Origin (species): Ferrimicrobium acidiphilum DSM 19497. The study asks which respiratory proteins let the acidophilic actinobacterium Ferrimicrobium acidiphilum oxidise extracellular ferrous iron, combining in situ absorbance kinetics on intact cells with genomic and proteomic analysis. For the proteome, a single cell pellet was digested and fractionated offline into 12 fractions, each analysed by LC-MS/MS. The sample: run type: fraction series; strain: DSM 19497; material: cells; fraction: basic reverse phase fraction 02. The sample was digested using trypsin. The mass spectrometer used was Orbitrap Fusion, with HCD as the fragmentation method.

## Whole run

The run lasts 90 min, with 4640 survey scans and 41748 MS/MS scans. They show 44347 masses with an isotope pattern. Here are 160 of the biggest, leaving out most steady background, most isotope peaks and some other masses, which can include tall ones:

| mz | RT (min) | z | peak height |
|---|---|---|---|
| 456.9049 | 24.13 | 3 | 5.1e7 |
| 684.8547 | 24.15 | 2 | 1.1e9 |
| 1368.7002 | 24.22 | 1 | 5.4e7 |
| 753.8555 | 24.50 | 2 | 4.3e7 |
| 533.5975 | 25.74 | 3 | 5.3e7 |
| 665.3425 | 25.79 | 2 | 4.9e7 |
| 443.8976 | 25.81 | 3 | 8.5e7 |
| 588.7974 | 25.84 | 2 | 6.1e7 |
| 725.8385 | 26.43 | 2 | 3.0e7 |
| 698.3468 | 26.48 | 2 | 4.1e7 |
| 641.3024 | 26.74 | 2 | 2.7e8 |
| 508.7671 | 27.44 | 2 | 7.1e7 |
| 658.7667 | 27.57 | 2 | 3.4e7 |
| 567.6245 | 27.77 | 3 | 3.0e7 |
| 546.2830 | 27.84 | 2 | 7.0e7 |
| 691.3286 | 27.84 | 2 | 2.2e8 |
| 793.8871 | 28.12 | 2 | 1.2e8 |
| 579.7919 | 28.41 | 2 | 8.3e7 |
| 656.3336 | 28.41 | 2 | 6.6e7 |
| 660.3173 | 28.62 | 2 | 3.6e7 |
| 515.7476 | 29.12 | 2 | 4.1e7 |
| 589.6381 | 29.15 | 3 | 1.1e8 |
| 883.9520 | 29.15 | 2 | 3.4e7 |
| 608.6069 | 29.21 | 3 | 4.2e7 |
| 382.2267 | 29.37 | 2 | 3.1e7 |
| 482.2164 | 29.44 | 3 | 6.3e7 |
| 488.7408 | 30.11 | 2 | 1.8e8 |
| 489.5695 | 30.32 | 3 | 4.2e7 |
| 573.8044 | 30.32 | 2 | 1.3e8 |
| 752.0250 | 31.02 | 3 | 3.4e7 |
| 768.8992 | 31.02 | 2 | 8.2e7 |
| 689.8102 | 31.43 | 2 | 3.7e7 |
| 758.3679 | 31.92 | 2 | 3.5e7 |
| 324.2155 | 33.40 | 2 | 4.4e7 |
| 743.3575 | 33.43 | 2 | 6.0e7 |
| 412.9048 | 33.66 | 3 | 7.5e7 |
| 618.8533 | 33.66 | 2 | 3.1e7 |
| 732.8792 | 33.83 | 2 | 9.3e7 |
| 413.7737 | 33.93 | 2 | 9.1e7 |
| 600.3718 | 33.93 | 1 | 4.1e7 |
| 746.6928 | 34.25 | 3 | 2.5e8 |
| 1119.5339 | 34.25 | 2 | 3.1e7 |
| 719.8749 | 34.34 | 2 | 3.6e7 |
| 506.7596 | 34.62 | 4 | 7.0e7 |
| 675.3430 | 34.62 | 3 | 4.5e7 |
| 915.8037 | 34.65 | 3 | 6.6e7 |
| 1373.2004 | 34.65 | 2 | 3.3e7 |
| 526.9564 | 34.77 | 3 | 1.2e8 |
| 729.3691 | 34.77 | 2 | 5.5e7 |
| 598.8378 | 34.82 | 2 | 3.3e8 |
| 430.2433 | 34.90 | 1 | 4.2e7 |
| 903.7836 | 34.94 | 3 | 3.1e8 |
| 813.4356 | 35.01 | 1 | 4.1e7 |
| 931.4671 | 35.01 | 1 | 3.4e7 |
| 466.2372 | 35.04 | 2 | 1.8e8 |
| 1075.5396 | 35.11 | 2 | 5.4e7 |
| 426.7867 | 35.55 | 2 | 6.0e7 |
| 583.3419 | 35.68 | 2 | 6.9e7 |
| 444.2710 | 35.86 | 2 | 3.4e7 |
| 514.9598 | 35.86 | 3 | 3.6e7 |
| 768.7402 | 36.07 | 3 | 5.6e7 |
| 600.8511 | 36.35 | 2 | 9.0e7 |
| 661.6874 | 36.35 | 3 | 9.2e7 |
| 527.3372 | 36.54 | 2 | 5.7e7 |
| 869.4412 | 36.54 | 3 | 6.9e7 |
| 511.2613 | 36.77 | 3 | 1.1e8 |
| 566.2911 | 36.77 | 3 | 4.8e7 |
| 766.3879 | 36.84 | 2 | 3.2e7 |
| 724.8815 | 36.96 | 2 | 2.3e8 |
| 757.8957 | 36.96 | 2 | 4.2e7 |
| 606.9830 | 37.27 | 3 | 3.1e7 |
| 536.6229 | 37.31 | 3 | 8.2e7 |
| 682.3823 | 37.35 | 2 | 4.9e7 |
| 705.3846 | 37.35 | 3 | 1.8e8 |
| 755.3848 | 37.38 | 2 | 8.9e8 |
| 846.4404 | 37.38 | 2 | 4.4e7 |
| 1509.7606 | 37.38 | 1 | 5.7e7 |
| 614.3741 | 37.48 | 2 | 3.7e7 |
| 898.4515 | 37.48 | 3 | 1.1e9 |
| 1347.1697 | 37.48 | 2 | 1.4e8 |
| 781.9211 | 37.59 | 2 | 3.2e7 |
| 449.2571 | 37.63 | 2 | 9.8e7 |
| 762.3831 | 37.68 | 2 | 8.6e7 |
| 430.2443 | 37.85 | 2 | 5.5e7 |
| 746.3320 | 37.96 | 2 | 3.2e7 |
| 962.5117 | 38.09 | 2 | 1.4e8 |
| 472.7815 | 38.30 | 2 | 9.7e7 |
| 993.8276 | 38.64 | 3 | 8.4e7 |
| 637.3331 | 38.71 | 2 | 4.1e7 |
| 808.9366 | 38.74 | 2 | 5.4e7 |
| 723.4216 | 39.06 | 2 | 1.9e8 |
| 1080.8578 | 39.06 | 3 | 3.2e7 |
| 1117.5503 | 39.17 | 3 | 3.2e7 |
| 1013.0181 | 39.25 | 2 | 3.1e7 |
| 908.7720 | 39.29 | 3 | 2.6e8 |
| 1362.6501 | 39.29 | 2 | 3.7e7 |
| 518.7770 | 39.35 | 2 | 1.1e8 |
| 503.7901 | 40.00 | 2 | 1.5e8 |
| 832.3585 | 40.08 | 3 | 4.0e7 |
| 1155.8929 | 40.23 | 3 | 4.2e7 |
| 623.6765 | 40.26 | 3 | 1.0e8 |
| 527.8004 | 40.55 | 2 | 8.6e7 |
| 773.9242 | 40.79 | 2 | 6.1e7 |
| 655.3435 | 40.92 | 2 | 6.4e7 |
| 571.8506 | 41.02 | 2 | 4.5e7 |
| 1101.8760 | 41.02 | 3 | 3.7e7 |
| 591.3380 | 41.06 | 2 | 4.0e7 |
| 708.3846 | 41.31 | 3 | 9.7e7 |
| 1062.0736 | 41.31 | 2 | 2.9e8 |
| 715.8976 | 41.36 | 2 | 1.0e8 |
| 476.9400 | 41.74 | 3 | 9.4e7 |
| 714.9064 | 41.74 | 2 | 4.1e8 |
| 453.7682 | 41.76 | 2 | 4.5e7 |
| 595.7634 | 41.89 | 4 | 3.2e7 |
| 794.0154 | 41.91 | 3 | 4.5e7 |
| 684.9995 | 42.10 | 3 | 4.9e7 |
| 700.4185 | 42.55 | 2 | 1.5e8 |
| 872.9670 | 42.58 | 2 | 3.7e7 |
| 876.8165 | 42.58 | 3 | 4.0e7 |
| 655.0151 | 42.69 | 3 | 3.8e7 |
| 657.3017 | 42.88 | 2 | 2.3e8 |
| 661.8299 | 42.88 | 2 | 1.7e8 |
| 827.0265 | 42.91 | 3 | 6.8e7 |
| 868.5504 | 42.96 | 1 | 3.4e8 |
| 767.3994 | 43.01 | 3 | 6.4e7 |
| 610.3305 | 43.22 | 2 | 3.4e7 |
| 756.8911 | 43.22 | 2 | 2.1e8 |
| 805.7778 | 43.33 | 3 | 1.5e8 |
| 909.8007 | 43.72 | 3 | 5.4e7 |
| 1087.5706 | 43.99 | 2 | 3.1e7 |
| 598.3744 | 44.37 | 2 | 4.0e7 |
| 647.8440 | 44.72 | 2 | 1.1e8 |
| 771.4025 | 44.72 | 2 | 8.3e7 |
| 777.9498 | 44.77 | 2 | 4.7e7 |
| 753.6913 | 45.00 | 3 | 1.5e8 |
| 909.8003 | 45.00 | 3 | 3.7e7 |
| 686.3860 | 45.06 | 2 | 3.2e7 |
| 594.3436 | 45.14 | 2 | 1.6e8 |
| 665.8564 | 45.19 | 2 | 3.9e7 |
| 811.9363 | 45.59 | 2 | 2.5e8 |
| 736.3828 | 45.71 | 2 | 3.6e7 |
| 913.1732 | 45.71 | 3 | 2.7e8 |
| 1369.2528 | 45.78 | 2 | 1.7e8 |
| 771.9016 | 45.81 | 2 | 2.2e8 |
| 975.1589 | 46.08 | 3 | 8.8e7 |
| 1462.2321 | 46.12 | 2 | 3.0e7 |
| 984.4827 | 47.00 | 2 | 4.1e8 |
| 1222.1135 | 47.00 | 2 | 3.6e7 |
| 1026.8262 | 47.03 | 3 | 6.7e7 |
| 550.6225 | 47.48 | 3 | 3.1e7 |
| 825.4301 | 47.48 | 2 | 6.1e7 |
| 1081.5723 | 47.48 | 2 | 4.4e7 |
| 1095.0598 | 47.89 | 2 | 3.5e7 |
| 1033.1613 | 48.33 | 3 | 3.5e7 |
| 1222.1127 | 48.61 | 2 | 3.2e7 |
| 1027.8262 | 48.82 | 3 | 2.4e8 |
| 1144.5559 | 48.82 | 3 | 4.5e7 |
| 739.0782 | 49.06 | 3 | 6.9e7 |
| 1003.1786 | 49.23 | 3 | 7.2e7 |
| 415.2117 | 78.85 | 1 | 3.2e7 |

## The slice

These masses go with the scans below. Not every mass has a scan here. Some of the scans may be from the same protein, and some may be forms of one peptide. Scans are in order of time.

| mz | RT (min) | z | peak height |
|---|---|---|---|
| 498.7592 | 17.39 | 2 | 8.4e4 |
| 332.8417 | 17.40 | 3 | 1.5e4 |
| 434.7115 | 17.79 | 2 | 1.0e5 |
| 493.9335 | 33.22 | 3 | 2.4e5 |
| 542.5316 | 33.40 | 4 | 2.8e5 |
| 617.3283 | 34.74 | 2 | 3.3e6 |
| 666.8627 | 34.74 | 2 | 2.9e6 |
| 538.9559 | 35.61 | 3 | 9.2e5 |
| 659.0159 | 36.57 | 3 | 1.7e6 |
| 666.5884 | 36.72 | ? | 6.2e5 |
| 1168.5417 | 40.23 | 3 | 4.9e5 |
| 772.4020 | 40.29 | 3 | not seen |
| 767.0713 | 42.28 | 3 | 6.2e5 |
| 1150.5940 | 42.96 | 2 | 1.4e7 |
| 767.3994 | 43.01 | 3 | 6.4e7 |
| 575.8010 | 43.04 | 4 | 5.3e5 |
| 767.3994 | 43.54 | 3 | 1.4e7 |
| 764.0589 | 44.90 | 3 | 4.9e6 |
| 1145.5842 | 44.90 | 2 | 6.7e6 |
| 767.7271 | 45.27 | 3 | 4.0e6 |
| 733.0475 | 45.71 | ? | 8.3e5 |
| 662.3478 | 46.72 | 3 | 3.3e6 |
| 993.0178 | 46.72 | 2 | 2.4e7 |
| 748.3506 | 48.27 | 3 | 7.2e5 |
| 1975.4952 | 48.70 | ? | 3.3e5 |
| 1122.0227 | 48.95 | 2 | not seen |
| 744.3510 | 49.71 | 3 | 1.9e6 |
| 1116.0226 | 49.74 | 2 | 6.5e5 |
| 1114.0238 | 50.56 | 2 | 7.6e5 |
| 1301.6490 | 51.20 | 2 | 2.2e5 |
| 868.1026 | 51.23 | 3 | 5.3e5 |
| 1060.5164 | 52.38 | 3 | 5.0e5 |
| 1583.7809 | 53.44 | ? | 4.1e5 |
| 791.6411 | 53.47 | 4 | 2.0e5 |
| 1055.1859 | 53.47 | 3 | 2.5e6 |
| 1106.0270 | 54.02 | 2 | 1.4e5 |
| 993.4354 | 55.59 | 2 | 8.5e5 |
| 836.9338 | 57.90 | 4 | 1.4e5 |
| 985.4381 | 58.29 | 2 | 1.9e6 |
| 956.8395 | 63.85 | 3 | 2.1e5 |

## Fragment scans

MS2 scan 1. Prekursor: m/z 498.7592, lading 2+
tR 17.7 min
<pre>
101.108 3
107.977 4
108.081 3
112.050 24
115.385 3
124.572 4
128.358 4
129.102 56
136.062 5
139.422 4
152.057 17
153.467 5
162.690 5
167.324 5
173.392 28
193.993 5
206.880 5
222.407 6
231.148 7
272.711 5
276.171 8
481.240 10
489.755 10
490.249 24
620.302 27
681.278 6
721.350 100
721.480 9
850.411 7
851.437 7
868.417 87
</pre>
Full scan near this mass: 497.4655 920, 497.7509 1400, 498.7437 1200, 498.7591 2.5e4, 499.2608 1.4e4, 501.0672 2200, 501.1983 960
Interpretation: KFTGSETAR
Estimated confidence: probable
Explained peaks: 101.108 a1 | 276.171 b2 | 489.755 prec-18^2+ | 490.249 prec-17^2+ | 620.302 y6 | 721.350 y7 | 850.411 y8-18 | 868.417 y8

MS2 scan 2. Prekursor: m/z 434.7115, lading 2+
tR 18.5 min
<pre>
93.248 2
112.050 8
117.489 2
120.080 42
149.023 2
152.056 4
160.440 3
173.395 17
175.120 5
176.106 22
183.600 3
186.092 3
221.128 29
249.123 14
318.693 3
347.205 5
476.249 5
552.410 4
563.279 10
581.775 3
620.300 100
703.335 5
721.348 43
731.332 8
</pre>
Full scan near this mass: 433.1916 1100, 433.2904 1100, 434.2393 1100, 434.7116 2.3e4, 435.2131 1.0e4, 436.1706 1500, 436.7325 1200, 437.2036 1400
Interpretation: FTGSETAR
Estimated confidence: secure
Explained peaks: 120.080 imm F | 175.120 y1 | 221.128 a2 | 249.123 b2 | 347.205 y3 | 476.249 y4 | 563.279 y5 | 620.300 y6 | 703.335 y7-18 | 721.348 y7

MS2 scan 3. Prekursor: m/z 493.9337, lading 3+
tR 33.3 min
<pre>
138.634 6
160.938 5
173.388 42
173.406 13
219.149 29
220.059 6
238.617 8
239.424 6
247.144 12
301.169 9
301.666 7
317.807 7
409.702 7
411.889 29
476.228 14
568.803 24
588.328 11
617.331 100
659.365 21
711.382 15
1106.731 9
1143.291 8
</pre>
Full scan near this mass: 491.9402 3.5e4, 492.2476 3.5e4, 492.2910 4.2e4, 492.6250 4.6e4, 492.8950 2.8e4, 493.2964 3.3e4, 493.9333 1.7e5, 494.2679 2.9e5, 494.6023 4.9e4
Interpretation: FVPPSGHVAGVWAR
Estimated confidence: probable
Explained peaks: 219.149 a2 | 247.144 b2 | 411.889 y12^3+ | 476.228 int. PPSGH | 568.803 y11^2+ | 588.328 y5 | 617.331 y12^2+ | 659.365 y6

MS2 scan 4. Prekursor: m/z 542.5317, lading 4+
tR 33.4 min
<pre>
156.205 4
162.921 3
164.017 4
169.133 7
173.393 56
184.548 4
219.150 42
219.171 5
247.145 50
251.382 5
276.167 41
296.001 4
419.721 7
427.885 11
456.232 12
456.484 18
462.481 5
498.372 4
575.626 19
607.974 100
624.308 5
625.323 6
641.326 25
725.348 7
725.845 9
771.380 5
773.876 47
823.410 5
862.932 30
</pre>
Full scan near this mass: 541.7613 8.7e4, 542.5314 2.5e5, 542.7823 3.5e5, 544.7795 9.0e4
Interpretation: VFVPPSGHVAGVWARTDDTR
Estimated confidence: probable
Explained peaks: 219.150 a2 | 247.145 b2 | 276.167 y2 | 456.232 y17^4+ | 456.484 y17^4+ iso1 | 575.626 y16^3+ | 607.974 y17^3+ | 624.308 y11^2+ | 862.932 y16^2+

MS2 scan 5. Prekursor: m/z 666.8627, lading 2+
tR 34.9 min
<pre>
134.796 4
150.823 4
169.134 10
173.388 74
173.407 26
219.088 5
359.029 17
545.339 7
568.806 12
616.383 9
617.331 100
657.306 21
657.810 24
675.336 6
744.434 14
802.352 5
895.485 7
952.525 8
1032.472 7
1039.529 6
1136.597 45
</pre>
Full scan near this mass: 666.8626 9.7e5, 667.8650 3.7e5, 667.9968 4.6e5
Interpretation: VPPSGHVAGVWAR
Estimated confidence: probable
Explained peaks: 169.134 a2 | 568.806 y11^2+ | 617.331 y12^2+ | 895.485 y8 | 952.525 y9 | 1039.529 y10 | 1136.597 y11

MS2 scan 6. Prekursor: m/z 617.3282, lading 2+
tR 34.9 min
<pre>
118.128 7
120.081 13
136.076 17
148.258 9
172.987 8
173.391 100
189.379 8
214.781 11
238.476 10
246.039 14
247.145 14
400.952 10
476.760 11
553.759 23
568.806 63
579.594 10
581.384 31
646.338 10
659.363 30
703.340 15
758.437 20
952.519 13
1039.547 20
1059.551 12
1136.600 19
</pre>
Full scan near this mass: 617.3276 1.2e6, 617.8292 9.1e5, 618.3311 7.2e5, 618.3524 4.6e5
Against scan 5, the neutral mass is about 99.07 Da lighter. The two peak together, so the shorter may have broken off the longer in the ion source. Recurring here: that scan's y9, y10, y11 and y11^2+.
Interpretation: PPSGHVAGVWAR
Estimated confidence: secure
Explained peaks: 476.760 y9^2+ | 568.806 y11^2+ | 646.338 b7 | 659.363 y6 | 703.340 b8 | 758.437 y7 | 952.519 y9 | 1039.547 y10 | 1059.551 b11 | 1136.600 y11

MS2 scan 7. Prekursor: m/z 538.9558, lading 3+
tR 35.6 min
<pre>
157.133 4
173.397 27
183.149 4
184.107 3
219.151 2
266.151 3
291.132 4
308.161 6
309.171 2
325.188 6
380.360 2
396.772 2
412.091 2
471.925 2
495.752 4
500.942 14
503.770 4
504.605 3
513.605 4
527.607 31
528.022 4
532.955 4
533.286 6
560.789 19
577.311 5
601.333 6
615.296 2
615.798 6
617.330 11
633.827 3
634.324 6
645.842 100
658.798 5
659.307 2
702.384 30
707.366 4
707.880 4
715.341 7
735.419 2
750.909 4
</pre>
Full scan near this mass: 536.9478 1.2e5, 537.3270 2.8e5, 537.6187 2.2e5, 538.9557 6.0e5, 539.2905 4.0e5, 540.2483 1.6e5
Interpretation: NPIGINC[Carbamidomethyl]IRPFGTR
Estimated confidence: secure
Explained peaks: 184.107 a2 | 308.161 b3-17 | 325.188 b3 | 500.942 y13^3+ | 503.770 y8^2+ | 532.955 prec-18^3+ | 533.286 prec-17^3+ | 560.789 y9^2+ | 577.311 y5 | 617.330 y10^2+ | 645.842 y11^2+ | 702.384 y12^2+ | 750.909 y13^2+

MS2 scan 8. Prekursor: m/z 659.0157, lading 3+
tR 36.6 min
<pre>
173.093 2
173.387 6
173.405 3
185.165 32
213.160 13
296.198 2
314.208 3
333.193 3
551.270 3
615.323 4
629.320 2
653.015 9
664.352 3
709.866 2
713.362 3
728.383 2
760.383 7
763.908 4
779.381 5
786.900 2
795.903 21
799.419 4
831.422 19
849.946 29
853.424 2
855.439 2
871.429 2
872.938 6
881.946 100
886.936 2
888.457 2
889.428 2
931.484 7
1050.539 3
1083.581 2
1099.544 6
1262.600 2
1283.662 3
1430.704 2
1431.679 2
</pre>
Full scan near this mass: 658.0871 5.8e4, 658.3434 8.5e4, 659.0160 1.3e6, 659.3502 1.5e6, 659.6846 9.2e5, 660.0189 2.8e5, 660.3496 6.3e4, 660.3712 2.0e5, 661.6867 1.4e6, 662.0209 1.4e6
Interpretation: LVTAATRPDGTIDLAM[Oxidation]WK
Estimated confidence: secure
Explained peaks: 173.093 int. TA | 185.165 a2 | 213.160 b2 | 296.198 b3-18 | 314.208 b3 | 333.193 y2 | 551.270 y4 | 653.015 prec-18^3+ | 664.352 y5 | 709.866 y12^2+ | 728.383 y13-64^2+ | 760.383 y13^2+ | 763.908 y14-64^2+ | 779.381 y6 | 786.900 y14-18^2+ | 795.903 y14^2+ | 799.419 y15-64^2+ | 831.422 y15^2+ | 849.946 y16-64^2+ | 872.938 y16-18^2+ | 881.946 y16^2+ | 931.484 y17^2+ | 1050.539 y9 | 1083.581 b11 | 1262.600 y11

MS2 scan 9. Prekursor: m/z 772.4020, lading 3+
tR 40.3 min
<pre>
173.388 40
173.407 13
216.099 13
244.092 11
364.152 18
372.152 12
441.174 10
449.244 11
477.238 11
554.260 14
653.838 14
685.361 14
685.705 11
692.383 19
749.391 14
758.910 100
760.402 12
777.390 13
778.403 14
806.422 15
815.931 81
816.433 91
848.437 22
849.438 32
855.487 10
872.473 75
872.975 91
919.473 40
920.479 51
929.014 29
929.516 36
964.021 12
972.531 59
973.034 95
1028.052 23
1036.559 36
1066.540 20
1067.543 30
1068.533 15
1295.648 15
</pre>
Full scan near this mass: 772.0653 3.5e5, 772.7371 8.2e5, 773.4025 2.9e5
Interpretation: NEQSLLNPIGINC[Carbamidomethyl]IRP[Oxidation]FGTR
Estimated confidence: outside chance
Explained peaks: 216.099 a2 | 244.092 b2 | 372.152 b3 | 441.174 b4-18 | 554.260 b5-18 | 653.838 y11^2+ | 685.361 b6 | 758.910 y13^2+ | 815.931 y14^2+ | 816.433 y14^2+ iso1 | 872.473 y15^2+ | 872.975 y15^2+ iso1 | 929.014 y16^2+ | 929.516 y16^2+ iso1 | 964.021 y17-17^2+ | 972.531 y17^2+ | 973.034 y17^2+ iso1 | 1028.052 y18-17^2+ | 1036.559 y18^2+

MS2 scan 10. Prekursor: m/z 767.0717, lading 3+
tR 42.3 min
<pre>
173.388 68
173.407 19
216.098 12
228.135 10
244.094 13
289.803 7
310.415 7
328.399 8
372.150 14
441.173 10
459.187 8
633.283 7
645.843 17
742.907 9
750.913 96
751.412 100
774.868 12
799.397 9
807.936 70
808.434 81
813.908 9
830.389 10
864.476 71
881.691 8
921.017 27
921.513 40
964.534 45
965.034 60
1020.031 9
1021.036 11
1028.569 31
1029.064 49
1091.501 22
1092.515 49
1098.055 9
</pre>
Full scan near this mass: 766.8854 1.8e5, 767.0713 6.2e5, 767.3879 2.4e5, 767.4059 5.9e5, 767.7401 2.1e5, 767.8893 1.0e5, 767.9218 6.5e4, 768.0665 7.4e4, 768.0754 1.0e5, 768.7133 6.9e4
Interpretation: NEQSLLNPIGINC[Carbamidomethyl]IRPFGTR
Estimated confidence: probable
Explained peaks: 216.098 a2 | 228.135 int. LN | 244.094 b2 | 372.150 b3 | 441.173 b4-18 | 459.187 b4 | 645.843 y11^2+ | 750.913 y13^2+ | 751.412 y13^2+ iso1 | 799.397 b7 | 807.936 y14^2+ | 808.434 y14^2+ iso1 | 864.476 y15^2+ | 921.017 y16^2+ | 921.513 y16^2+ iso1 | 964.534 y17^2+ | 965.034 y17^2+ iso1 | 1028.569 y18^2+ | 1029.064 y18^2+ iso1

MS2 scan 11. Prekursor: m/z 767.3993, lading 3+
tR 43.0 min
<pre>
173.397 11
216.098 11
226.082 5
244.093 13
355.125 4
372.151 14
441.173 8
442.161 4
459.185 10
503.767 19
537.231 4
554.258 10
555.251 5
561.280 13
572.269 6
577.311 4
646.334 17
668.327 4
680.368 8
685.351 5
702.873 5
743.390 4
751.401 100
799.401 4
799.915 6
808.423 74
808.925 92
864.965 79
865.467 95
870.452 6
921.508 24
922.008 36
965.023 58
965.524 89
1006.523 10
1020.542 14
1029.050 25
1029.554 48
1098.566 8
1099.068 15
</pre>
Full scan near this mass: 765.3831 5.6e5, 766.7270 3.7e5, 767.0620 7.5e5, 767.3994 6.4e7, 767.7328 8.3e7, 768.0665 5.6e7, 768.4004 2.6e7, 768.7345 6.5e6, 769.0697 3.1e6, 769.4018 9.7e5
Relative to scan 10, this peptide measures about 0.98 Da heavier. The peaks in common include that scan's b2, b3, b4 and b7. Moved by the same mass, divided by the ion's charge: scan 10's y11^2+ to 646.334, y13^2+ to 751.401, y14^2+ to 808.423, y15^2+ to 864.965, y16^2+ to 921.508.
Interpretation: NEQSLLNPIGIN[Deamidated]C[Carbamidomethyl]IRPFGTR
Estimated confidence: secure
Explained peaks: 216.098 a2 | 226.082 b2-18 | 244.093 b2 | 355.125 b3-17 | 372.151 b3 | 441.173 b4-18 | 442.161 b4-17 | 459.185 b4 | 503.767 y8^2+ | 554.258 b5-18 | 561.280 y9^2+ | 572.269 b5 | 577.311 y5 | 646.334 y11^2+ | 668.327 b6-17 | 685.351 b6 | 702.873 y12^2+ | 751.401 y13^2+ | 799.401 b7 | 799.915 y14-17^2+ | 808.423 y14^2+ | 808.925 y14^2+ iso1 | 864.965 y15^2+ | 865.467 y15^2+ iso1 | 921.508 y16^2+ | 922.008 y16^2+ iso1 | 965.023 y17^2+ | 965.524 y17^2+ iso1 | 1006.523 y8 | 1020.542 y18-17^2+ | 1029.050 y18^2+ | 1029.554 y18^2+ iso1

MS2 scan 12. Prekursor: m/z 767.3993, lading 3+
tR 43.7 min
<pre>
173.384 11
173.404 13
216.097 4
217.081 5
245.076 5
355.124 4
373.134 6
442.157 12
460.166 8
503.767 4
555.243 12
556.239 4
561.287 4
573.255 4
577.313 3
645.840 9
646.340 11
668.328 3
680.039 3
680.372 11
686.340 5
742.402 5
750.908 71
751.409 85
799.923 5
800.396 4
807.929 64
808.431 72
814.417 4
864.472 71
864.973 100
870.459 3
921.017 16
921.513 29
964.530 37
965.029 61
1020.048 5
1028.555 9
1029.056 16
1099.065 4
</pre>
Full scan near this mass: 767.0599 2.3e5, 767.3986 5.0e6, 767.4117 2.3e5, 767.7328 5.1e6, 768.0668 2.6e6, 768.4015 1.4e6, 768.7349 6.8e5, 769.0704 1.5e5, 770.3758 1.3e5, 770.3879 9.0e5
Compared with scan 10, the neutral mass is about 0.98 Da heavier. Recurring here: scan 10's y11^2+, y13^2+, y14^2+, y15^2+, y16^2+, y17^2+ and y18^2+. Shifted by that mass: scan 10's b2 to 245.076, b3 to 373.134, b4 to 460.166.
Interpretation: N[Deamidated]EQSLLNPIGINC[Carbamidomethyl]IRPFGTR
Estimated confidence: probable
Explained peaks: 216.097 int. QS | 217.081 a2 | 245.076 b2 | 355.124 b3-18 | 373.134 b3 | 442.157 b4-18 | 460.166 b4 | 503.767 y8^2+ | 555.243 b5-18 | 573.255 b5 | 577.313 y5 | 645.840 y11^2+ | 646.340 y11^2+ iso1 | 668.328 b6-18 | 686.340 b6 | 742.402 y13-17^2+ | 750.908 y13^2+ | 751.409 y13^2+ iso1 | 807.929 y14^2+ | 808.431 y14^2+ iso1 | 864.472 y15^2+ | 864.973 y15^2+ iso1 | 921.017 y16^2+ | 921.513 y16^2+ iso1 | 964.530 y17^2+ | 965.029 y17^2+ iso1 | 1020.048 y18-17^2+ | 1028.555 y18^2+ | 1029.056 y18^2+ iso1

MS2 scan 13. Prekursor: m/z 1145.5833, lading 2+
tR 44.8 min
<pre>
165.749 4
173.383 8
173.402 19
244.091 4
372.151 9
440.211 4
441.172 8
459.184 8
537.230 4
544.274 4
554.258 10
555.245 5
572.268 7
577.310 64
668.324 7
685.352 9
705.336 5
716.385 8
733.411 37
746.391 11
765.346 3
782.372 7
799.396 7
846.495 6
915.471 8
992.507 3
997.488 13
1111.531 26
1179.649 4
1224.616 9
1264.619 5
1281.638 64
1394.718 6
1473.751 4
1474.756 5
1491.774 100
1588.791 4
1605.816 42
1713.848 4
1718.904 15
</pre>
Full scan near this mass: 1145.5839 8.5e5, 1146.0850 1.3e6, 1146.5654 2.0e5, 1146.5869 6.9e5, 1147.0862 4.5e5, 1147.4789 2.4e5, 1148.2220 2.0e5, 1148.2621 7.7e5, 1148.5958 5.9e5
Against scan 10, the neutral mass is about 9.04 Da lighter. Recurring here: scan 10's b2, b3, b4 and b7. Shifted by that mass, divided by the ion's charge: that scan's y13^2+ to 746.391.
Interpretation: NEQSLLNPIGINC[Trioxidation]IRPFGTR
Estimated confidence: probable
Explained peaks: 244.091 b2 | 372.151 b3 | 441.172 b4-18 | 459.184 b4 | 544.274 a5 | 554.258 b5-18 | 555.245 b5-17 | 572.268 b5 | 577.310 y5 | 668.324 b6-17 | 685.352 b6 | 716.385 y6-17 | 733.411 y6 | 746.391 y13^2+ | 782.372 b7-17 | 799.396 b7 | 846.495 y7 | 992.507 b9-17 | 997.488 y8 | 1111.531 y9 | 1224.616 y10 | 1264.619 y11-17 | 1281.638 y11 | 1394.718 y12 | 1473.751 y13-18 | 1474.756 y13-17 | 1491.774 y13 | 1588.791 y14-17 | 1605.816 y14 | 1713.848 b15 | 1718.904 y15

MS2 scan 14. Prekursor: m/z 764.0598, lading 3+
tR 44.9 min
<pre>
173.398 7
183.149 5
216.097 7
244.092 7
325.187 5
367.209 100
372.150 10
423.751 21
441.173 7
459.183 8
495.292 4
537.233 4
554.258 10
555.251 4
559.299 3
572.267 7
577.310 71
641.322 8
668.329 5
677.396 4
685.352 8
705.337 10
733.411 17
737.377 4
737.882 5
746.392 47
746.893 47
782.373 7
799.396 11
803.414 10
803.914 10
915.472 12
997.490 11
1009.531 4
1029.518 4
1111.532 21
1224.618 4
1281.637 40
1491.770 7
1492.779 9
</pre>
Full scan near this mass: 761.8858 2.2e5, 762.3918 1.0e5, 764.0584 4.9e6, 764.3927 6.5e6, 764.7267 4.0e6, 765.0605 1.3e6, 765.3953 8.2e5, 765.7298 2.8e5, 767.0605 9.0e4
Same neutral mass as scan 13, at another charge and at about the same time. Recurring here: that scan's y5, y6, y8, y9, y10, y11, y13 and y13^2+.
Interpretation: NEQSLLNPIGINC[Trioxidation]IRPFGTR
Estimated confidence: probable
Explained peaks: 216.097 a2 | 244.092 b2 | 325.187 int. LNP | 367.209 y6^2+ | 372.150 b3 | 423.751 y7^2+ | 441.173 b4-18 | 459.183 b4 | 495.292 int. PIGIN | 554.258 b5-18 | 559.299 y5-18 | 572.267 b5 | 577.310 y5 | 641.322 y11^2+ | 668.329 b6-17 | 685.352 b6 | 733.411 y6 | 737.882 y13-17^2+ | 746.392 y13^2+ | 746.893 y13^2+ iso1 | 782.373 b7-17 | 799.396 b7 | 803.414 y14^2+ | 803.914 y14^2+ iso1 | 997.490 y8 | 1009.531 b9 | 1111.532 y9 | 1224.618 y10 | 1281.637 y11 | 1491.770 y13 | 1492.779 y13 iso1

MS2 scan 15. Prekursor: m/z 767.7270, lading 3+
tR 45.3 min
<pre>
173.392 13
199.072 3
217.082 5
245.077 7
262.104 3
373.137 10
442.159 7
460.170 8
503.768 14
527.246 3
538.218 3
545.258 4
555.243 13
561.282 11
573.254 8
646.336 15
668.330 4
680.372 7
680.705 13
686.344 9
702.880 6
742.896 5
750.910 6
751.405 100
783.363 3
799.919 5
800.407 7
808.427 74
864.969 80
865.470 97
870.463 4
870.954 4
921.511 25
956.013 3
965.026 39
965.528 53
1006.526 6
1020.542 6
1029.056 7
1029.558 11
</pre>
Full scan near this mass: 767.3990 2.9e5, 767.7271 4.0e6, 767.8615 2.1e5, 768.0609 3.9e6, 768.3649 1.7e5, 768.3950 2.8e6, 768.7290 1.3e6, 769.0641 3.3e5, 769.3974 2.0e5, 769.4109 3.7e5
Against scan 11, this peptide measures about 0.98 Da heavier. The peaks in common include scan 11's y11^2+, y12^2+, y13^2+, y14^2+, y15^2+, y16^2+, y17^2+ and y18^2+. Moved by the same mass: that scan's b2 to 245.077, b3 to 373.137, b4 to 460.170, b5 to 573.254, b6 to 686.344.
Interpretation: N[Deamidated]EQSLLNPIGIN[Deamidated]C[Carbamidomethyl]IRPFGTR
Estimated confidence: secure
Explained peaks: 217.082 a2 | 245.077 b2 | 373.137 b3 | 442.159 b4-18 | 460.170 b4 | 503.768 y8^2+ | 545.258 a5 | 555.243 b5-18 | 561.282 y9^2+ | 573.254 b5 | 646.336 y11^2+ | 668.330 b6-18 | 686.344 b6 | 702.880 y12^2+ | 742.896 y13-17^2+ | 751.405 y13^2+ | 783.363 b7-17 | 799.919 y14-17^2+ | 808.427 y14^2+ | 864.969 y15^2+ | 865.470 y15^2+ iso1 | 921.511 y16^2+ | 956.013 y17-18^2+ | 965.026 y17^2+ | 965.528 y17^2+ iso1 | 1006.526 y8 | 1020.542 y18-17^2+ | 1029.056 y18^2+ | 1029.558 y18^2+ iso1

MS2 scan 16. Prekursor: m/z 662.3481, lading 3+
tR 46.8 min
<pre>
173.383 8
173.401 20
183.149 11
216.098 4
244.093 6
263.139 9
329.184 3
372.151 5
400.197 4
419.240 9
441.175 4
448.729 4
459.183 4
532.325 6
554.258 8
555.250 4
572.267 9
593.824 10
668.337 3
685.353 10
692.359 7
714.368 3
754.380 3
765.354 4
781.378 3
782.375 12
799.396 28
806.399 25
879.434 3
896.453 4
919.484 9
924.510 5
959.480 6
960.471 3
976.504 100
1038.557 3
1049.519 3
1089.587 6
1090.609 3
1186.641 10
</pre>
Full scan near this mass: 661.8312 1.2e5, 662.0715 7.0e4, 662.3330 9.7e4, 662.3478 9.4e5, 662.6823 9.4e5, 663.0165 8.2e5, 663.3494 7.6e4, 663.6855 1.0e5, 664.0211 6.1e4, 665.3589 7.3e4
Compared with scan 10, this peptide measures about 314.17 Da lighter. Recurring here: scan 10's b2, b3, b4 and b7. Shifted by that mass, divided by the ion's charge: that scan's y13^2+ to 593.824 (y10^2+ here).
Interpretation: NEQSLLNPIGINC[Carbamidomethyl]IRPF
Estimated confidence: secure
Explained peaks: 216.098 a2 | 244.093 b2 | 263.139 y2 | 329.184 int. QSL | 372.151 b3 | 419.240 y3 | 441.175 b4-18 | 459.183 b4 | 532.325 y4 | 554.258 b5-18 | 572.267 b5 | 593.824 y10^2+ | 685.353 b6 | 692.359 y5 | 781.378 b7-18 | 782.375 b7-17 | 799.396 b7 | 806.399 y6 | 896.453 b8 | 919.484 y7 | 959.480 y8-17 | 976.504 y8 | 1049.519 b10-17 | 1089.587 y9 | 1186.641 y10

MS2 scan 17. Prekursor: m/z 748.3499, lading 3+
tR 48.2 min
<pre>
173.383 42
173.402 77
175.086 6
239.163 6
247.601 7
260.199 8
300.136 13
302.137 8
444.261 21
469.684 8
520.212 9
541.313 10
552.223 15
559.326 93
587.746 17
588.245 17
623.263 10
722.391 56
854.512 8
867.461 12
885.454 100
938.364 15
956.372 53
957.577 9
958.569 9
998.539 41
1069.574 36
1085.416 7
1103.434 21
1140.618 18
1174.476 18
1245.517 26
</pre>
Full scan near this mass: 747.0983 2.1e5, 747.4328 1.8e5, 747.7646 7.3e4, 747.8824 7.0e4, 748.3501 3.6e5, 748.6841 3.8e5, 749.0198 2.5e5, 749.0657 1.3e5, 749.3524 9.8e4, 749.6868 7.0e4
Interpretation: SDVAM[Oxidation]YDSAFAALYYPW[Oxidation]IK
Estimated confidence: favoured
Close rivals: SDVAM[Oxidation]YDSAFAALYYP[Oxidation]WIK (outside chance)
Explained peaks (first sequence): 260.199 y2 | 300.136 int. PW[Oxidation] | 302.137 b3 | 444.261 y3-18 | 520.212 b5 | 541.313 y4-18 | 559.326 y4 | 722.391 y5 | 885.454 y6 | 938.364 b9-18 | 956.372 b9 | 998.539 y7 | 1069.574 y8 | 1103.434 b10 | 1140.618 y9 | 1174.476 b11 | 1245.517 b12

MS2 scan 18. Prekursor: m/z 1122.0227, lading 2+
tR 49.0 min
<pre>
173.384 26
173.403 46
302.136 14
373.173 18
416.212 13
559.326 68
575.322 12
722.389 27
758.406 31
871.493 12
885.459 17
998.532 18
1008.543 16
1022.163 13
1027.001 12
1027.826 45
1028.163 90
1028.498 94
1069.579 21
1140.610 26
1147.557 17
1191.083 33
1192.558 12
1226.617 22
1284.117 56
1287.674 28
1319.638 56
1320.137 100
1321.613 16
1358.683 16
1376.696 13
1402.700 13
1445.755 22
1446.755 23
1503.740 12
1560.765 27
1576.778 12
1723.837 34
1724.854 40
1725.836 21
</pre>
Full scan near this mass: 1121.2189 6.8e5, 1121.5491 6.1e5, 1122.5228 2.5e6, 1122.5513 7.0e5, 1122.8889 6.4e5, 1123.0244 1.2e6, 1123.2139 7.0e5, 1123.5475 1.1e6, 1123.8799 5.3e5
Interpretation: SDVAM[Oxidation]YDSAFAALYYPW[Oxidation]IK
Estimated confidence: favoured
Close rivals: SDVAM[Oxidation]YDSAFAALYYP[Oxidation]WIK (outside chance)
Explained peaks (first sequence): 302.136 b3 | 373.173 b4 | 559.326 y4 | 722.389 y5 | 885.459 y6 | 998.532 y7 | 1069.579 y8 | 1140.610 y9 | 1287.674 y10 | 1445.755 y12 | 1446.755 y12 iso1 | 1560.765 y13 | 1723.837 y14 | 1724.854 y14 iso1

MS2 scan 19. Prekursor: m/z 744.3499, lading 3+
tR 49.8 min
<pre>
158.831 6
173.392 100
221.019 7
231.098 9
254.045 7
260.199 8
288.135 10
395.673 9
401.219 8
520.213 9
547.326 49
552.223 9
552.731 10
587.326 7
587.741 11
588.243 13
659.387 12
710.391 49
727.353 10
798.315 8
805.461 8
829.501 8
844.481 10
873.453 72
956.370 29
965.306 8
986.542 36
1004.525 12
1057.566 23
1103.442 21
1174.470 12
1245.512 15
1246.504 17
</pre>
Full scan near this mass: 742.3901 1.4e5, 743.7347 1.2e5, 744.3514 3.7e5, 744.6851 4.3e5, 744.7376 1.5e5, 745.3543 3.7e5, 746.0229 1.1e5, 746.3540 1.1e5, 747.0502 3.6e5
Interpretation: SDVAM[Oxidation]YDSAFAALYYPW[Trp->Kynurenin]IK
Estimated confidence: probable
Explained peaks: 260.199 y2 | 288.135 int. PW[Trp->Kynurenin] | 401.219 int. PW[Trp->Kynurenin]I | 520.213 b5 | 547.326 y4 | 710.391 y5 | 873.453 y6 | 956.370 b9 | 986.542 y7 | 1057.566 y8 | 1103.442 b10 | 1174.470 b11 | 1245.512 b12

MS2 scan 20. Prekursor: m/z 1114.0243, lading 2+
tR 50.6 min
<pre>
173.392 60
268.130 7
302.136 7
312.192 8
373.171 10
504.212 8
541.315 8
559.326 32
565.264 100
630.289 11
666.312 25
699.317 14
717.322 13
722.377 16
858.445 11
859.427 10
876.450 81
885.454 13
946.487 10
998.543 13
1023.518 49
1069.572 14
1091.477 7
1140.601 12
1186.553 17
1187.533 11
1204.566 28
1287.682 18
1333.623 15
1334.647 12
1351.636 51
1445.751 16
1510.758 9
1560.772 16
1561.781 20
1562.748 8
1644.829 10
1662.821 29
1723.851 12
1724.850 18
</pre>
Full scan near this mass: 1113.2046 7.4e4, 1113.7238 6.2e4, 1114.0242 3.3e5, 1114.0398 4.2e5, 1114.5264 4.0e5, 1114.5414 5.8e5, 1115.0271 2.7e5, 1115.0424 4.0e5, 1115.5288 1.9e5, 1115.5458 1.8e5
Interpretation: SDVAMYDSAFAALYYPW[Oxidation]IK
Estimated confidence: favoured
Close rivals: SDVAMYDSAFAALYYP[Oxidation]WIK (outside chance)
Explained peaks (first sequence): 302.136 b3 | 373.171 b4 | 504.212 b5 | 541.315 y4-18 | 559.326 y4 | 722.377 y5 | 885.454 y6 | 998.543 y7 | 1069.572 y8 | 1140.601 y9 | 1287.682 y10 | 1445.751 y12 | 1560.772 y13 | 1561.781 y13 iso1 | 1723.851 y14 | 1724.850 y14 iso1

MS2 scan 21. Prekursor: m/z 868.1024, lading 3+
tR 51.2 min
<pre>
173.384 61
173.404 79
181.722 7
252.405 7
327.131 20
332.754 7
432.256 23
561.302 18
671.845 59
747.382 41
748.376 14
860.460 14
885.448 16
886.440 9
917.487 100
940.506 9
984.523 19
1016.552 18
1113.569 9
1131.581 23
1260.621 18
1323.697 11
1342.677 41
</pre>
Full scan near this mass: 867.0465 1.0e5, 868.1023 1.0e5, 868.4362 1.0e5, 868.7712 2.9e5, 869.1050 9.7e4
Interpretation: ILDGTQWAVFEPNDVGLWEGVTR
Estimated confidence: probable
Explained peaks: 327.131 int. PND | 432.256 y4 | 561.302 y5 | 671.845 y12^2+ | 747.382 y6 | 860.460 y7 | 885.448 b8 | 886.440 y16-17^2+ | 917.487 y8 | 984.523 b9 | 1016.552 y9 | 1113.569 b10-18 | 1131.581 b10 | 1260.621 b11 | 1342.677 y12

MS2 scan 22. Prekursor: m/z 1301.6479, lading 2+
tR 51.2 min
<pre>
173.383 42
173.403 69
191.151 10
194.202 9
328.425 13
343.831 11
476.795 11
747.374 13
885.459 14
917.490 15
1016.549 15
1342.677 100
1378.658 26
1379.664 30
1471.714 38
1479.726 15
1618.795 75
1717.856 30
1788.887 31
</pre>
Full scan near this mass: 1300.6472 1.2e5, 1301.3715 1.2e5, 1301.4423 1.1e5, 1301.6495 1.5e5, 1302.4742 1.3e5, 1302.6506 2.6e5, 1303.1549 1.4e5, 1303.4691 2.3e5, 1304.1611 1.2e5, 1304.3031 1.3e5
The same neutral mass as scan 21, at another charge and at about the same time. The peaks in common include that scan's b8, y6, y8, y9 and y12.
Interpretation: ILDGTQWAVFEPNDVGLWEGVTR
Estimated confidence: probable
Explained peaks: 747.374 y6 | 885.459 b8 | 917.490 y8 | 1016.549 y9 | 1342.677 y12 | 1471.714 b13 | 1618.795 y14 | 1717.856 y15 | 1788.887 y16

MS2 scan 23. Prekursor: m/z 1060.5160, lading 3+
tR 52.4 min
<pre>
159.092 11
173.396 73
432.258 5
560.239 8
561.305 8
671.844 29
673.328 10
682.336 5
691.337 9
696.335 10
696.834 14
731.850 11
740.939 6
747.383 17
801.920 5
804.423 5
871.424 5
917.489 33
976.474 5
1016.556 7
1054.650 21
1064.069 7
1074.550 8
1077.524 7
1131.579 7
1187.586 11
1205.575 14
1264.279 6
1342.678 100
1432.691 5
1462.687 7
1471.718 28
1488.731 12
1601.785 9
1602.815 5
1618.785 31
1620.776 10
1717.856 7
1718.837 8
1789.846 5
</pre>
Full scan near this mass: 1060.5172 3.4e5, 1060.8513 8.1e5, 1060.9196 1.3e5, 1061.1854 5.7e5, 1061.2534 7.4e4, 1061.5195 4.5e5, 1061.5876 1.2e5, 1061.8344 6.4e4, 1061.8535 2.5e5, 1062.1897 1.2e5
Relative to scan 21, this peptide measures about 577.24 Da heavier. Recurring here: scan 21's y4, y5, y6, y8, y9, y12 and y12^2+. Shifted by that mass: scan 21's b8 to 1462.687 (b13 here).
Interpretation: M[Oxidation]VETTILDGTQWAVFEPNDVGLWEGVTR
Estimated confidence: secure
Explained peaks: 159.092 imm W | 432.258 y4 | 560.239 b5-18 | 561.305 y5 | 671.844 y12^2+ | 673.328 b6-18 | 691.337 b6 | 747.383 y6 | 804.423 b7 | 917.489 y8 | 976.474 b9 | 1016.556 y9 | 1077.524 b10 | 1131.579 y10 | 1205.575 b11 | 1342.678 y12 | 1462.687 b13 | 1471.718 y13 | 1601.785 y14-17 | 1618.785 y14 | 1717.856 y15

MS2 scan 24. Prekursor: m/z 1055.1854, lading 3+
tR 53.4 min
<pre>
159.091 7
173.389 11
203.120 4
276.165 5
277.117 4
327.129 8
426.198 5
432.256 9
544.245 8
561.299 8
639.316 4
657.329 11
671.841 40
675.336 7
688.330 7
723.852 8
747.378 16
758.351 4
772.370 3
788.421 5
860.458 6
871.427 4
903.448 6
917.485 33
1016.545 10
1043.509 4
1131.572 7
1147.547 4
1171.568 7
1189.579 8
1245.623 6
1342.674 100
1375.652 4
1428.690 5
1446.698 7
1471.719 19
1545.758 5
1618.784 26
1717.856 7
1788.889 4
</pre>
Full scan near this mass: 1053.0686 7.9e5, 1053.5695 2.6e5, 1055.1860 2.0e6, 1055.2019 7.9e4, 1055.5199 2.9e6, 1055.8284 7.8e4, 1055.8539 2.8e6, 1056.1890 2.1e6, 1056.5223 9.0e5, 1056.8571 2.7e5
Compared with scan 23, this peptide measures about 15.99 Da lighter. Shared peaks include that scan's y8, y9, y10, y12, y12^2+, y13, y14 and y15. Shifted by that mass: scan 23's b6 to 675.336, b7 to 788.421, b11 to 1189.579, b13 to 1446.698.
Interpretation: MVETTILDGTQWAVFEPNDVGLWEGVTR
Estimated confidence: secure
Explained peaks: 159.091 imm W | 203.120 a2 | 276.165 y2 | 277.117 int. FE | 327.129 int. PND | 426.198 int. PNDV | 432.256 y4 | 544.245 b5-18 | 561.299 y5 | 657.329 b6-18 | 671.841 y12^2+ | 675.336 b6 | 747.378 y6 | 788.421 b7 | 860.458 y7 | 903.448 b8 | 917.485 y8 | 1016.545 y9 | 1043.509 b10-18 | 1131.572 y10 | 1171.568 b11-18 | 1189.579 b11 | 1245.623 y11 | 1342.674 y12 | 1375.652 b12 | 1428.690 b13-18 | 1446.698 b13 | 1471.719 y13 | 1545.758 b14 | 1618.784 y14 | 1717.856 y15 | 1788.889 y16

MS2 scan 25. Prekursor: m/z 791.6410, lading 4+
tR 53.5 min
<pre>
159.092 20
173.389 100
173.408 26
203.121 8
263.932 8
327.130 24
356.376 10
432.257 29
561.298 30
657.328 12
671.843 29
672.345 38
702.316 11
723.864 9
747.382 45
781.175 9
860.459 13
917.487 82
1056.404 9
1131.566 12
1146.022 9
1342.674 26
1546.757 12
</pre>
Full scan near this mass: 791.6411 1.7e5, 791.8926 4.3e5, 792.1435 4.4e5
Same neutral mass as scan 24, at another charge and at about the same time. Recurring here: scan 24's y4, y5, y6, y7, y8, y10, y12 and y12^2+.
Interpretation: MVETTILDGTQWAVFEPNDVGLWEGVTR
Estimated confidence: probable
Explained peaks: 159.092 imm W | 203.121 a2 | 327.130 int. PND | 432.257 y4 | 561.298 y5 | 657.328 b6-18 | 671.843 y12^2+ | 672.345 y12^2+ iso1 | 747.382 y6 | 860.459 y7 | 917.487 y8 | 1131.566 y10 | 1342.674 y12

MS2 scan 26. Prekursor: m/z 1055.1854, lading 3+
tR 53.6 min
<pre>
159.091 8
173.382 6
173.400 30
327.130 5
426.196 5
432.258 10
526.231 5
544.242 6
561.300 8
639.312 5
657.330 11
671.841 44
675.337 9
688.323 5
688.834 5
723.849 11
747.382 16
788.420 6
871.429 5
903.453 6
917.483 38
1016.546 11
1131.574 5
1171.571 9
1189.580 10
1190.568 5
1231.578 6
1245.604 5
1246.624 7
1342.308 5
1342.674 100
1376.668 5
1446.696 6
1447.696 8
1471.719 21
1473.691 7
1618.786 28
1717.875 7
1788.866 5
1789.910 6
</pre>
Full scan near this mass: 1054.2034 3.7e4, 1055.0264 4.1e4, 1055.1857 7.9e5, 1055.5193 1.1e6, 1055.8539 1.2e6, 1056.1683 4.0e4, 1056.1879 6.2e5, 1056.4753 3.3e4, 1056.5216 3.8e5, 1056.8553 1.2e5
The same precursor as scan 24 and at about the same time. Shared peaks include scan 24's y10, y11, y12, y12^2+, y13, y14, y15 and y16.
Interpretation: MVETTILDGTQWAVFEPNDVGLWEGVTR
Estimated confidence: secure
Explained peaks: 159.091 imm W | 327.130 int. PND | 426.196 int. PNDV | 432.258 y4 | 544.242 b5-18 | 561.300 y5 | 657.330 b6-18 | 671.841 y12^2+ | 675.337 b6 | 747.382 y6 | 788.420 b7 | 903.453 b8 | 917.483 y8 | 1016.546 y9 | 1131.574 y10 | 1171.571 b11-18 | 1189.580 b11 | 1245.604 y11 | 1342.674 y12 | 1446.696 b13 | 1447.696 b13 iso1 | 1471.719 y13 | 1618.786 y14 | 1717.875 y15 | 1788.866 y16

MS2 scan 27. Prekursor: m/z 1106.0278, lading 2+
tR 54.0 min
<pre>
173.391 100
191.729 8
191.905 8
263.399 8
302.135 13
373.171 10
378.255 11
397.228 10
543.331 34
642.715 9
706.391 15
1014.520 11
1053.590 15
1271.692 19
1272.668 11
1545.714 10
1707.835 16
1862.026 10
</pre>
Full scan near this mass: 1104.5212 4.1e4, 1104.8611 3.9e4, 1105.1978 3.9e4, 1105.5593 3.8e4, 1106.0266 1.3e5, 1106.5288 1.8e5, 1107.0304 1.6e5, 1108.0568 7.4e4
Interpretation: SDVAMYDSAFAALYYPWIK
Estimated confidence: probable
Explained peaks: 302.135 b3 | 373.171 b4 | 543.331 y4 | 706.391 y5 | 1053.590 y8 | 1271.692 y10 | 1707.835 y14

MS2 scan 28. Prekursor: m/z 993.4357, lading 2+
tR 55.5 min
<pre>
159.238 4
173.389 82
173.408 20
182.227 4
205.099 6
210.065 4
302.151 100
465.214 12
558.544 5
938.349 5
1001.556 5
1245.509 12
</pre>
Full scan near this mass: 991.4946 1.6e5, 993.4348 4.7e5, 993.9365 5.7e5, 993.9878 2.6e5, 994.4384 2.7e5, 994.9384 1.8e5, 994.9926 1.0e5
Against scan 19, the neutral mass is about 245.17 Da lighter. Recurring here: scan 19's b12. Moved by the same mass: that scan's y4 to 302.151 (y2 here), y5 to 465.214 (y3 here).
Interpretation: SDVAM[Oxidation]YDSAFAALYYPW
Estimated confidence: probable
Explained peaks: 205.099 y1 | 302.151 y2 | 465.214 y3 | 938.349 b9-18 | 1245.509 b12

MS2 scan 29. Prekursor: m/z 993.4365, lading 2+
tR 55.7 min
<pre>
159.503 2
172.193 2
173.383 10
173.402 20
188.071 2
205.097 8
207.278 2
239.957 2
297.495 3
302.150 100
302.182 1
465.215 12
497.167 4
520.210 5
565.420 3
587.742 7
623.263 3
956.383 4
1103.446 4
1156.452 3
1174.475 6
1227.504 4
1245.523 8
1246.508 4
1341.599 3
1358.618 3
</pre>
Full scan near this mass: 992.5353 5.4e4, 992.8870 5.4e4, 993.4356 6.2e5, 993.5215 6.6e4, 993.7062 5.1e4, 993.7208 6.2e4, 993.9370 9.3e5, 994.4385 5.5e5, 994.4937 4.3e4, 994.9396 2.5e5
Same precursor as scan 28 and at about the same time. The peaks in common include that scan's b12, y1, y2 and y3.
Interpretation: SDVAM[Oxidation]YDSAFAALYYPW
Estimated confidence: secure
Explained peaks: 205.097 y1 | 302.150 y2 | 465.215 y3 | 520.210 b5 | 956.383 b9 | 1103.446 b10 | 1156.452 b11-18 | 1174.475 b11 | 1227.504 b12-18 | 1245.523 b12 | 1358.618 b13

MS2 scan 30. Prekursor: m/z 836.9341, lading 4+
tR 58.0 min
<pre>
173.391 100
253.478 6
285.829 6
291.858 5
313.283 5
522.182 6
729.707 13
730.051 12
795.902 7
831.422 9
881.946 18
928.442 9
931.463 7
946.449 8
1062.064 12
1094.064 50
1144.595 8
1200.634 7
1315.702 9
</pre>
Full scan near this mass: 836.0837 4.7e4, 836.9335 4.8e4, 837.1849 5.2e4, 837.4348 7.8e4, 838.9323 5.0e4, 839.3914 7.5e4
Interpretation: SIADEVTMVIVPDLVTAATRPDGTIDLAM[Oxidation]WK
Estimated confidence: uncertain
Close rivals: SIADEVTMVIVPDLVTAATRPDGTIDLAMW[Oxidation]K (outside chance)
Explained peaks (first sequence): 729.707 y20^3+ | 795.902 y14^2+ | 831.422 y15^2+ | 881.946 y16^2+ | 928.442 b9-18 | 931.463 y17^2+ | 946.449 b9 | 1062.064 y20-64^2+ | 1094.064 y20^2+

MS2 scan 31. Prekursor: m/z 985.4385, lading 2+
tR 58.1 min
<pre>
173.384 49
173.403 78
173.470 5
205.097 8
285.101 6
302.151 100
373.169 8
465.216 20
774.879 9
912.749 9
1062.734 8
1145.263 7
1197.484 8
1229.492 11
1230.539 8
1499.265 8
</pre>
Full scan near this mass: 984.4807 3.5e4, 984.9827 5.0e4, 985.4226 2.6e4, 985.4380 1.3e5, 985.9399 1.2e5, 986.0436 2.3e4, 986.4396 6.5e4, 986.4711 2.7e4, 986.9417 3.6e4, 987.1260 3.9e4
Compared with scan 28, the neutral mass is about 15.99 Da lighter. The peaks in common include scan 28's y1, y2 and y3. Moved by the same mass: scan 28's b12 to 1229.492.
Interpretation: SDVAMYDSAFAALYYPW
Estimated confidence: probable
Explained peaks: 205.097 y1 | 302.151 y2 | 373.169 b4 | 465.216 y3 | 1229.492 b12

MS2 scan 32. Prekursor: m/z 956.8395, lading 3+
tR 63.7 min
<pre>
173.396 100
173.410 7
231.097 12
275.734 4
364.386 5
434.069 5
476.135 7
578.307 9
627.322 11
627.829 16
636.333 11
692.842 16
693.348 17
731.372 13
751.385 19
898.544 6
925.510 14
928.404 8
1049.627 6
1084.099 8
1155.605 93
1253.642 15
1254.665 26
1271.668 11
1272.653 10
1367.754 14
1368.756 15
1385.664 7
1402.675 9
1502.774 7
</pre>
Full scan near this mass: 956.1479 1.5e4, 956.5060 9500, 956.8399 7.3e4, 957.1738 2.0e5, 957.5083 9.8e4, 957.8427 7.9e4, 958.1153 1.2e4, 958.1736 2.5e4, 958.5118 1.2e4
Interpretation: TGINGLSIADEVTMVIVPDLVTAATRPD
Estimated confidence: probable
Explained peaks: 231.097 y2 | 578.307 y11^2+ | 627.829 y12^2+ | 731.372 y7 | 925.510 y9-18 | 1155.605 y11 | 1253.642 b13-18 | 1254.665 y12 | 1271.668 b13 | 1367.754 y13 | 1368.756 y13 iso1 | 1385.664 b14-17 | 1402.675 b14

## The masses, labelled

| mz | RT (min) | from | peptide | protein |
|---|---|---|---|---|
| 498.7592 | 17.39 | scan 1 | KFTGSETAR | Phage tail sheath protein (A0A0D8FR14) |
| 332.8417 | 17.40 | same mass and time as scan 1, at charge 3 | KFTGSETAR | Phage tail sheath protein (A0A0D8FR14) |
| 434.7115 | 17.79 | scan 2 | FTGSETAR | Phage tail sheath protein (A0A0D8FR14) |
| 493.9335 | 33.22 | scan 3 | FVPPSGHVAGVWAR | Phage tail sheath protein (A0A0D8FR14) |
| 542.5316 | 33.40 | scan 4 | VFVPPSGHVAGVWARTDDTR | Phage tail sheath protein (A0A0D8FR14) |
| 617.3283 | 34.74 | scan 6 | PPSGHVAGVWAR | Phage tail sheath protein (A0A0D8FR14) |
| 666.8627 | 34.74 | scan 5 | VPPSGHVAGVWAR | Phage tail sheath protein (A0A0D8FR14) |
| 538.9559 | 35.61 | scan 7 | NPIGINC[Carbamidomethyl]IRPFGTR | Phage tail sheath protein (A0A0D8FR14) |
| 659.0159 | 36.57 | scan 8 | LVTAATRPDGTIDLAM[Oxidation]WK | Phage tail sheath protein (A0A0D8FR14) |
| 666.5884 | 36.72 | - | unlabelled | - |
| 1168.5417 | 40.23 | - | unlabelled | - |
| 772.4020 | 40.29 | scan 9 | NEQSLLNPIGINC[Carbamidomethyl]IRP[Oxidation]FGTR (only a guess) | Phage tail sheath protein (A0A0D8FR14), if the peptide is right |
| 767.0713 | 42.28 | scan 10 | NEQSLLNPIGINC[Carbamidomethyl]IRPFGTR | Phage tail sheath protein (A0A0D8FR14) |
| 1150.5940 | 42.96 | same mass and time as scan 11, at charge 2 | NEQSLLNPIGIN[Deamidated]C[Carbamidomethyl]IRPFGTR | Phage tail sheath protein (A0A0D8FR14) |
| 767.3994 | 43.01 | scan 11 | NEQSLLNPIGIN[Deamidated]C[Carbamidomethyl]IRPFGTR | Phage tail sheath protein (A0A0D8FR14) |
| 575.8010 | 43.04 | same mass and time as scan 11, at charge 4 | NEQSLLNPIGIN[Deamidated]C[Carbamidomethyl]IRPFGTR | Phage tail sheath protein (A0A0D8FR14) |
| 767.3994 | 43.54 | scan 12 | N[Deamidated]EQSLLNPIGINC[Carbamidomethyl]IRPFGTR | Phage tail sheath protein (A0A0D8FR14) |
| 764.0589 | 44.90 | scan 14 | NEQSLLNPIGINC[Trioxidation]IRPFGTR | Phage tail sheath protein (A0A0D8FR14) |
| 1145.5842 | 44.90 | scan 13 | NEQSLLNPIGINC[Trioxidation]IRPFGTR | Phage tail sheath protein (A0A0D8FR14) |
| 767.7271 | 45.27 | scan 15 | N[Deamidated]EQSLLNPIGIN[Deamidated]C[Carbamidomethyl]IRPFGTR | Phage tail sheath protein (A0A0D8FR14) |
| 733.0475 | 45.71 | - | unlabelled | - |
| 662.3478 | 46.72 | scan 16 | NEQSLLNPIGINC[Carbamidomethyl]IRPF | Phage tail sheath protein (A0A0D8FR14) |
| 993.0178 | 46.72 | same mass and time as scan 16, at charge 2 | NEQSLLNPIGINC[Carbamidomethyl]IRPF | Phage tail sheath protein (A0A0D8FR14) |
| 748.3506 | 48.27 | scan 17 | SDVAM[Oxidation]YDSAFAALYYPW[Oxidation]IK (uncertain) | Phage tail sheath protein (A0A0D8FR14), if the peptide is right |
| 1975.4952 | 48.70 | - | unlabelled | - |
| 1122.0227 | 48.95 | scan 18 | SDVAM[Oxidation]YDSAFAALYYPW[Oxidation]IK (uncertain) | Phage tail sheath protein (A0A0D8FR14), if the peptide is right |
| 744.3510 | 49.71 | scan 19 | SDVAM[Oxidation]YDSAFAALYYPW[Trp->Kynurenin]IK | Phage tail sheath protein (A0A0D8FR14) |
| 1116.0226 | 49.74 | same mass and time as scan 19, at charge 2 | SDVAM[Oxidation]YDSAFAALYYPW[Trp->Kynurenin]IK | Phage tail sheath protein (A0A0D8FR14) |
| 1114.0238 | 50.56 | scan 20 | SDVAMYDSAFAALYYPW[Oxidation]IK (uncertain) | Phage tail sheath protein (A0A0D8FR14), if the peptide is right |
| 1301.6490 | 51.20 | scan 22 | ILDGTQWAVFEPNDVGLWEGVTR | Phage tail sheath protein (A0A0D8FR14) |
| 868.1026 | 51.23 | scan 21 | ILDGTQWAVFEPNDVGLWEGVTR | Phage tail sheath protein (A0A0D8FR14) |
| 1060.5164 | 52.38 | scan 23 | M[Oxidation]VETTILDGTQWAVFEPNDVGLWEGVTR | Phage tail sheath protein (A0A0D8FR14) |
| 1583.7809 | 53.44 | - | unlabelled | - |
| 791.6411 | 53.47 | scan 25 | MVETTILDGTQWAVFEPNDVGLWEGVTR | Phage tail sheath protein (A0A0D8FR14) |
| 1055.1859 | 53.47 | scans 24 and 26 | MVETTILDGTQWAVFEPNDVGLWEGVTR | Phage tail sheath protein (A0A0D8FR14) |
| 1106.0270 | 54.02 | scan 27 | SDVAMYDSAFAALYYPWIK | Phage tail sheath protein (A0A0D8FR14) |
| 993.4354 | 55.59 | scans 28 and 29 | SDVAM[Oxidation]YDSAFAALYYPW | Phage tail sheath protein (A0A0D8FR14) |
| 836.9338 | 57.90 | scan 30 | SIADEVTMVIVPDLVTAATRPDGTIDLAM[Oxidation]WK (only a guess) | Phage tail sheath protein (A0A0D8FR14), if the peptide is right |
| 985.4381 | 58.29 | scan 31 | SDVAMYDSAFAALYYPW | Phage tail sheath protein (A0A0D8FR14) |
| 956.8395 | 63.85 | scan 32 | TGINGLSIADEVTMVIVPDLVTAATRPD | Phage tail sheath protein (A0A0D8FR14) |

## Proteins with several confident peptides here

- Scans 1, 2, 3, 4, 5, 6, 7, 8, 10, 11, 12, 13, 14, 15, 16, 19, 21, 22, 23, 24, 25, 26, 27, 28, 29, 31 and 32: 15 peptides of Phage tail sheath protein (FEAC_28460, A0A0D8FR14). These scans cover residues 223-268, 304-322, 335-354, 378-397 and 424-451 of its 521 residues. Scans 9, 17, 18, 20 and 30 may belong here too.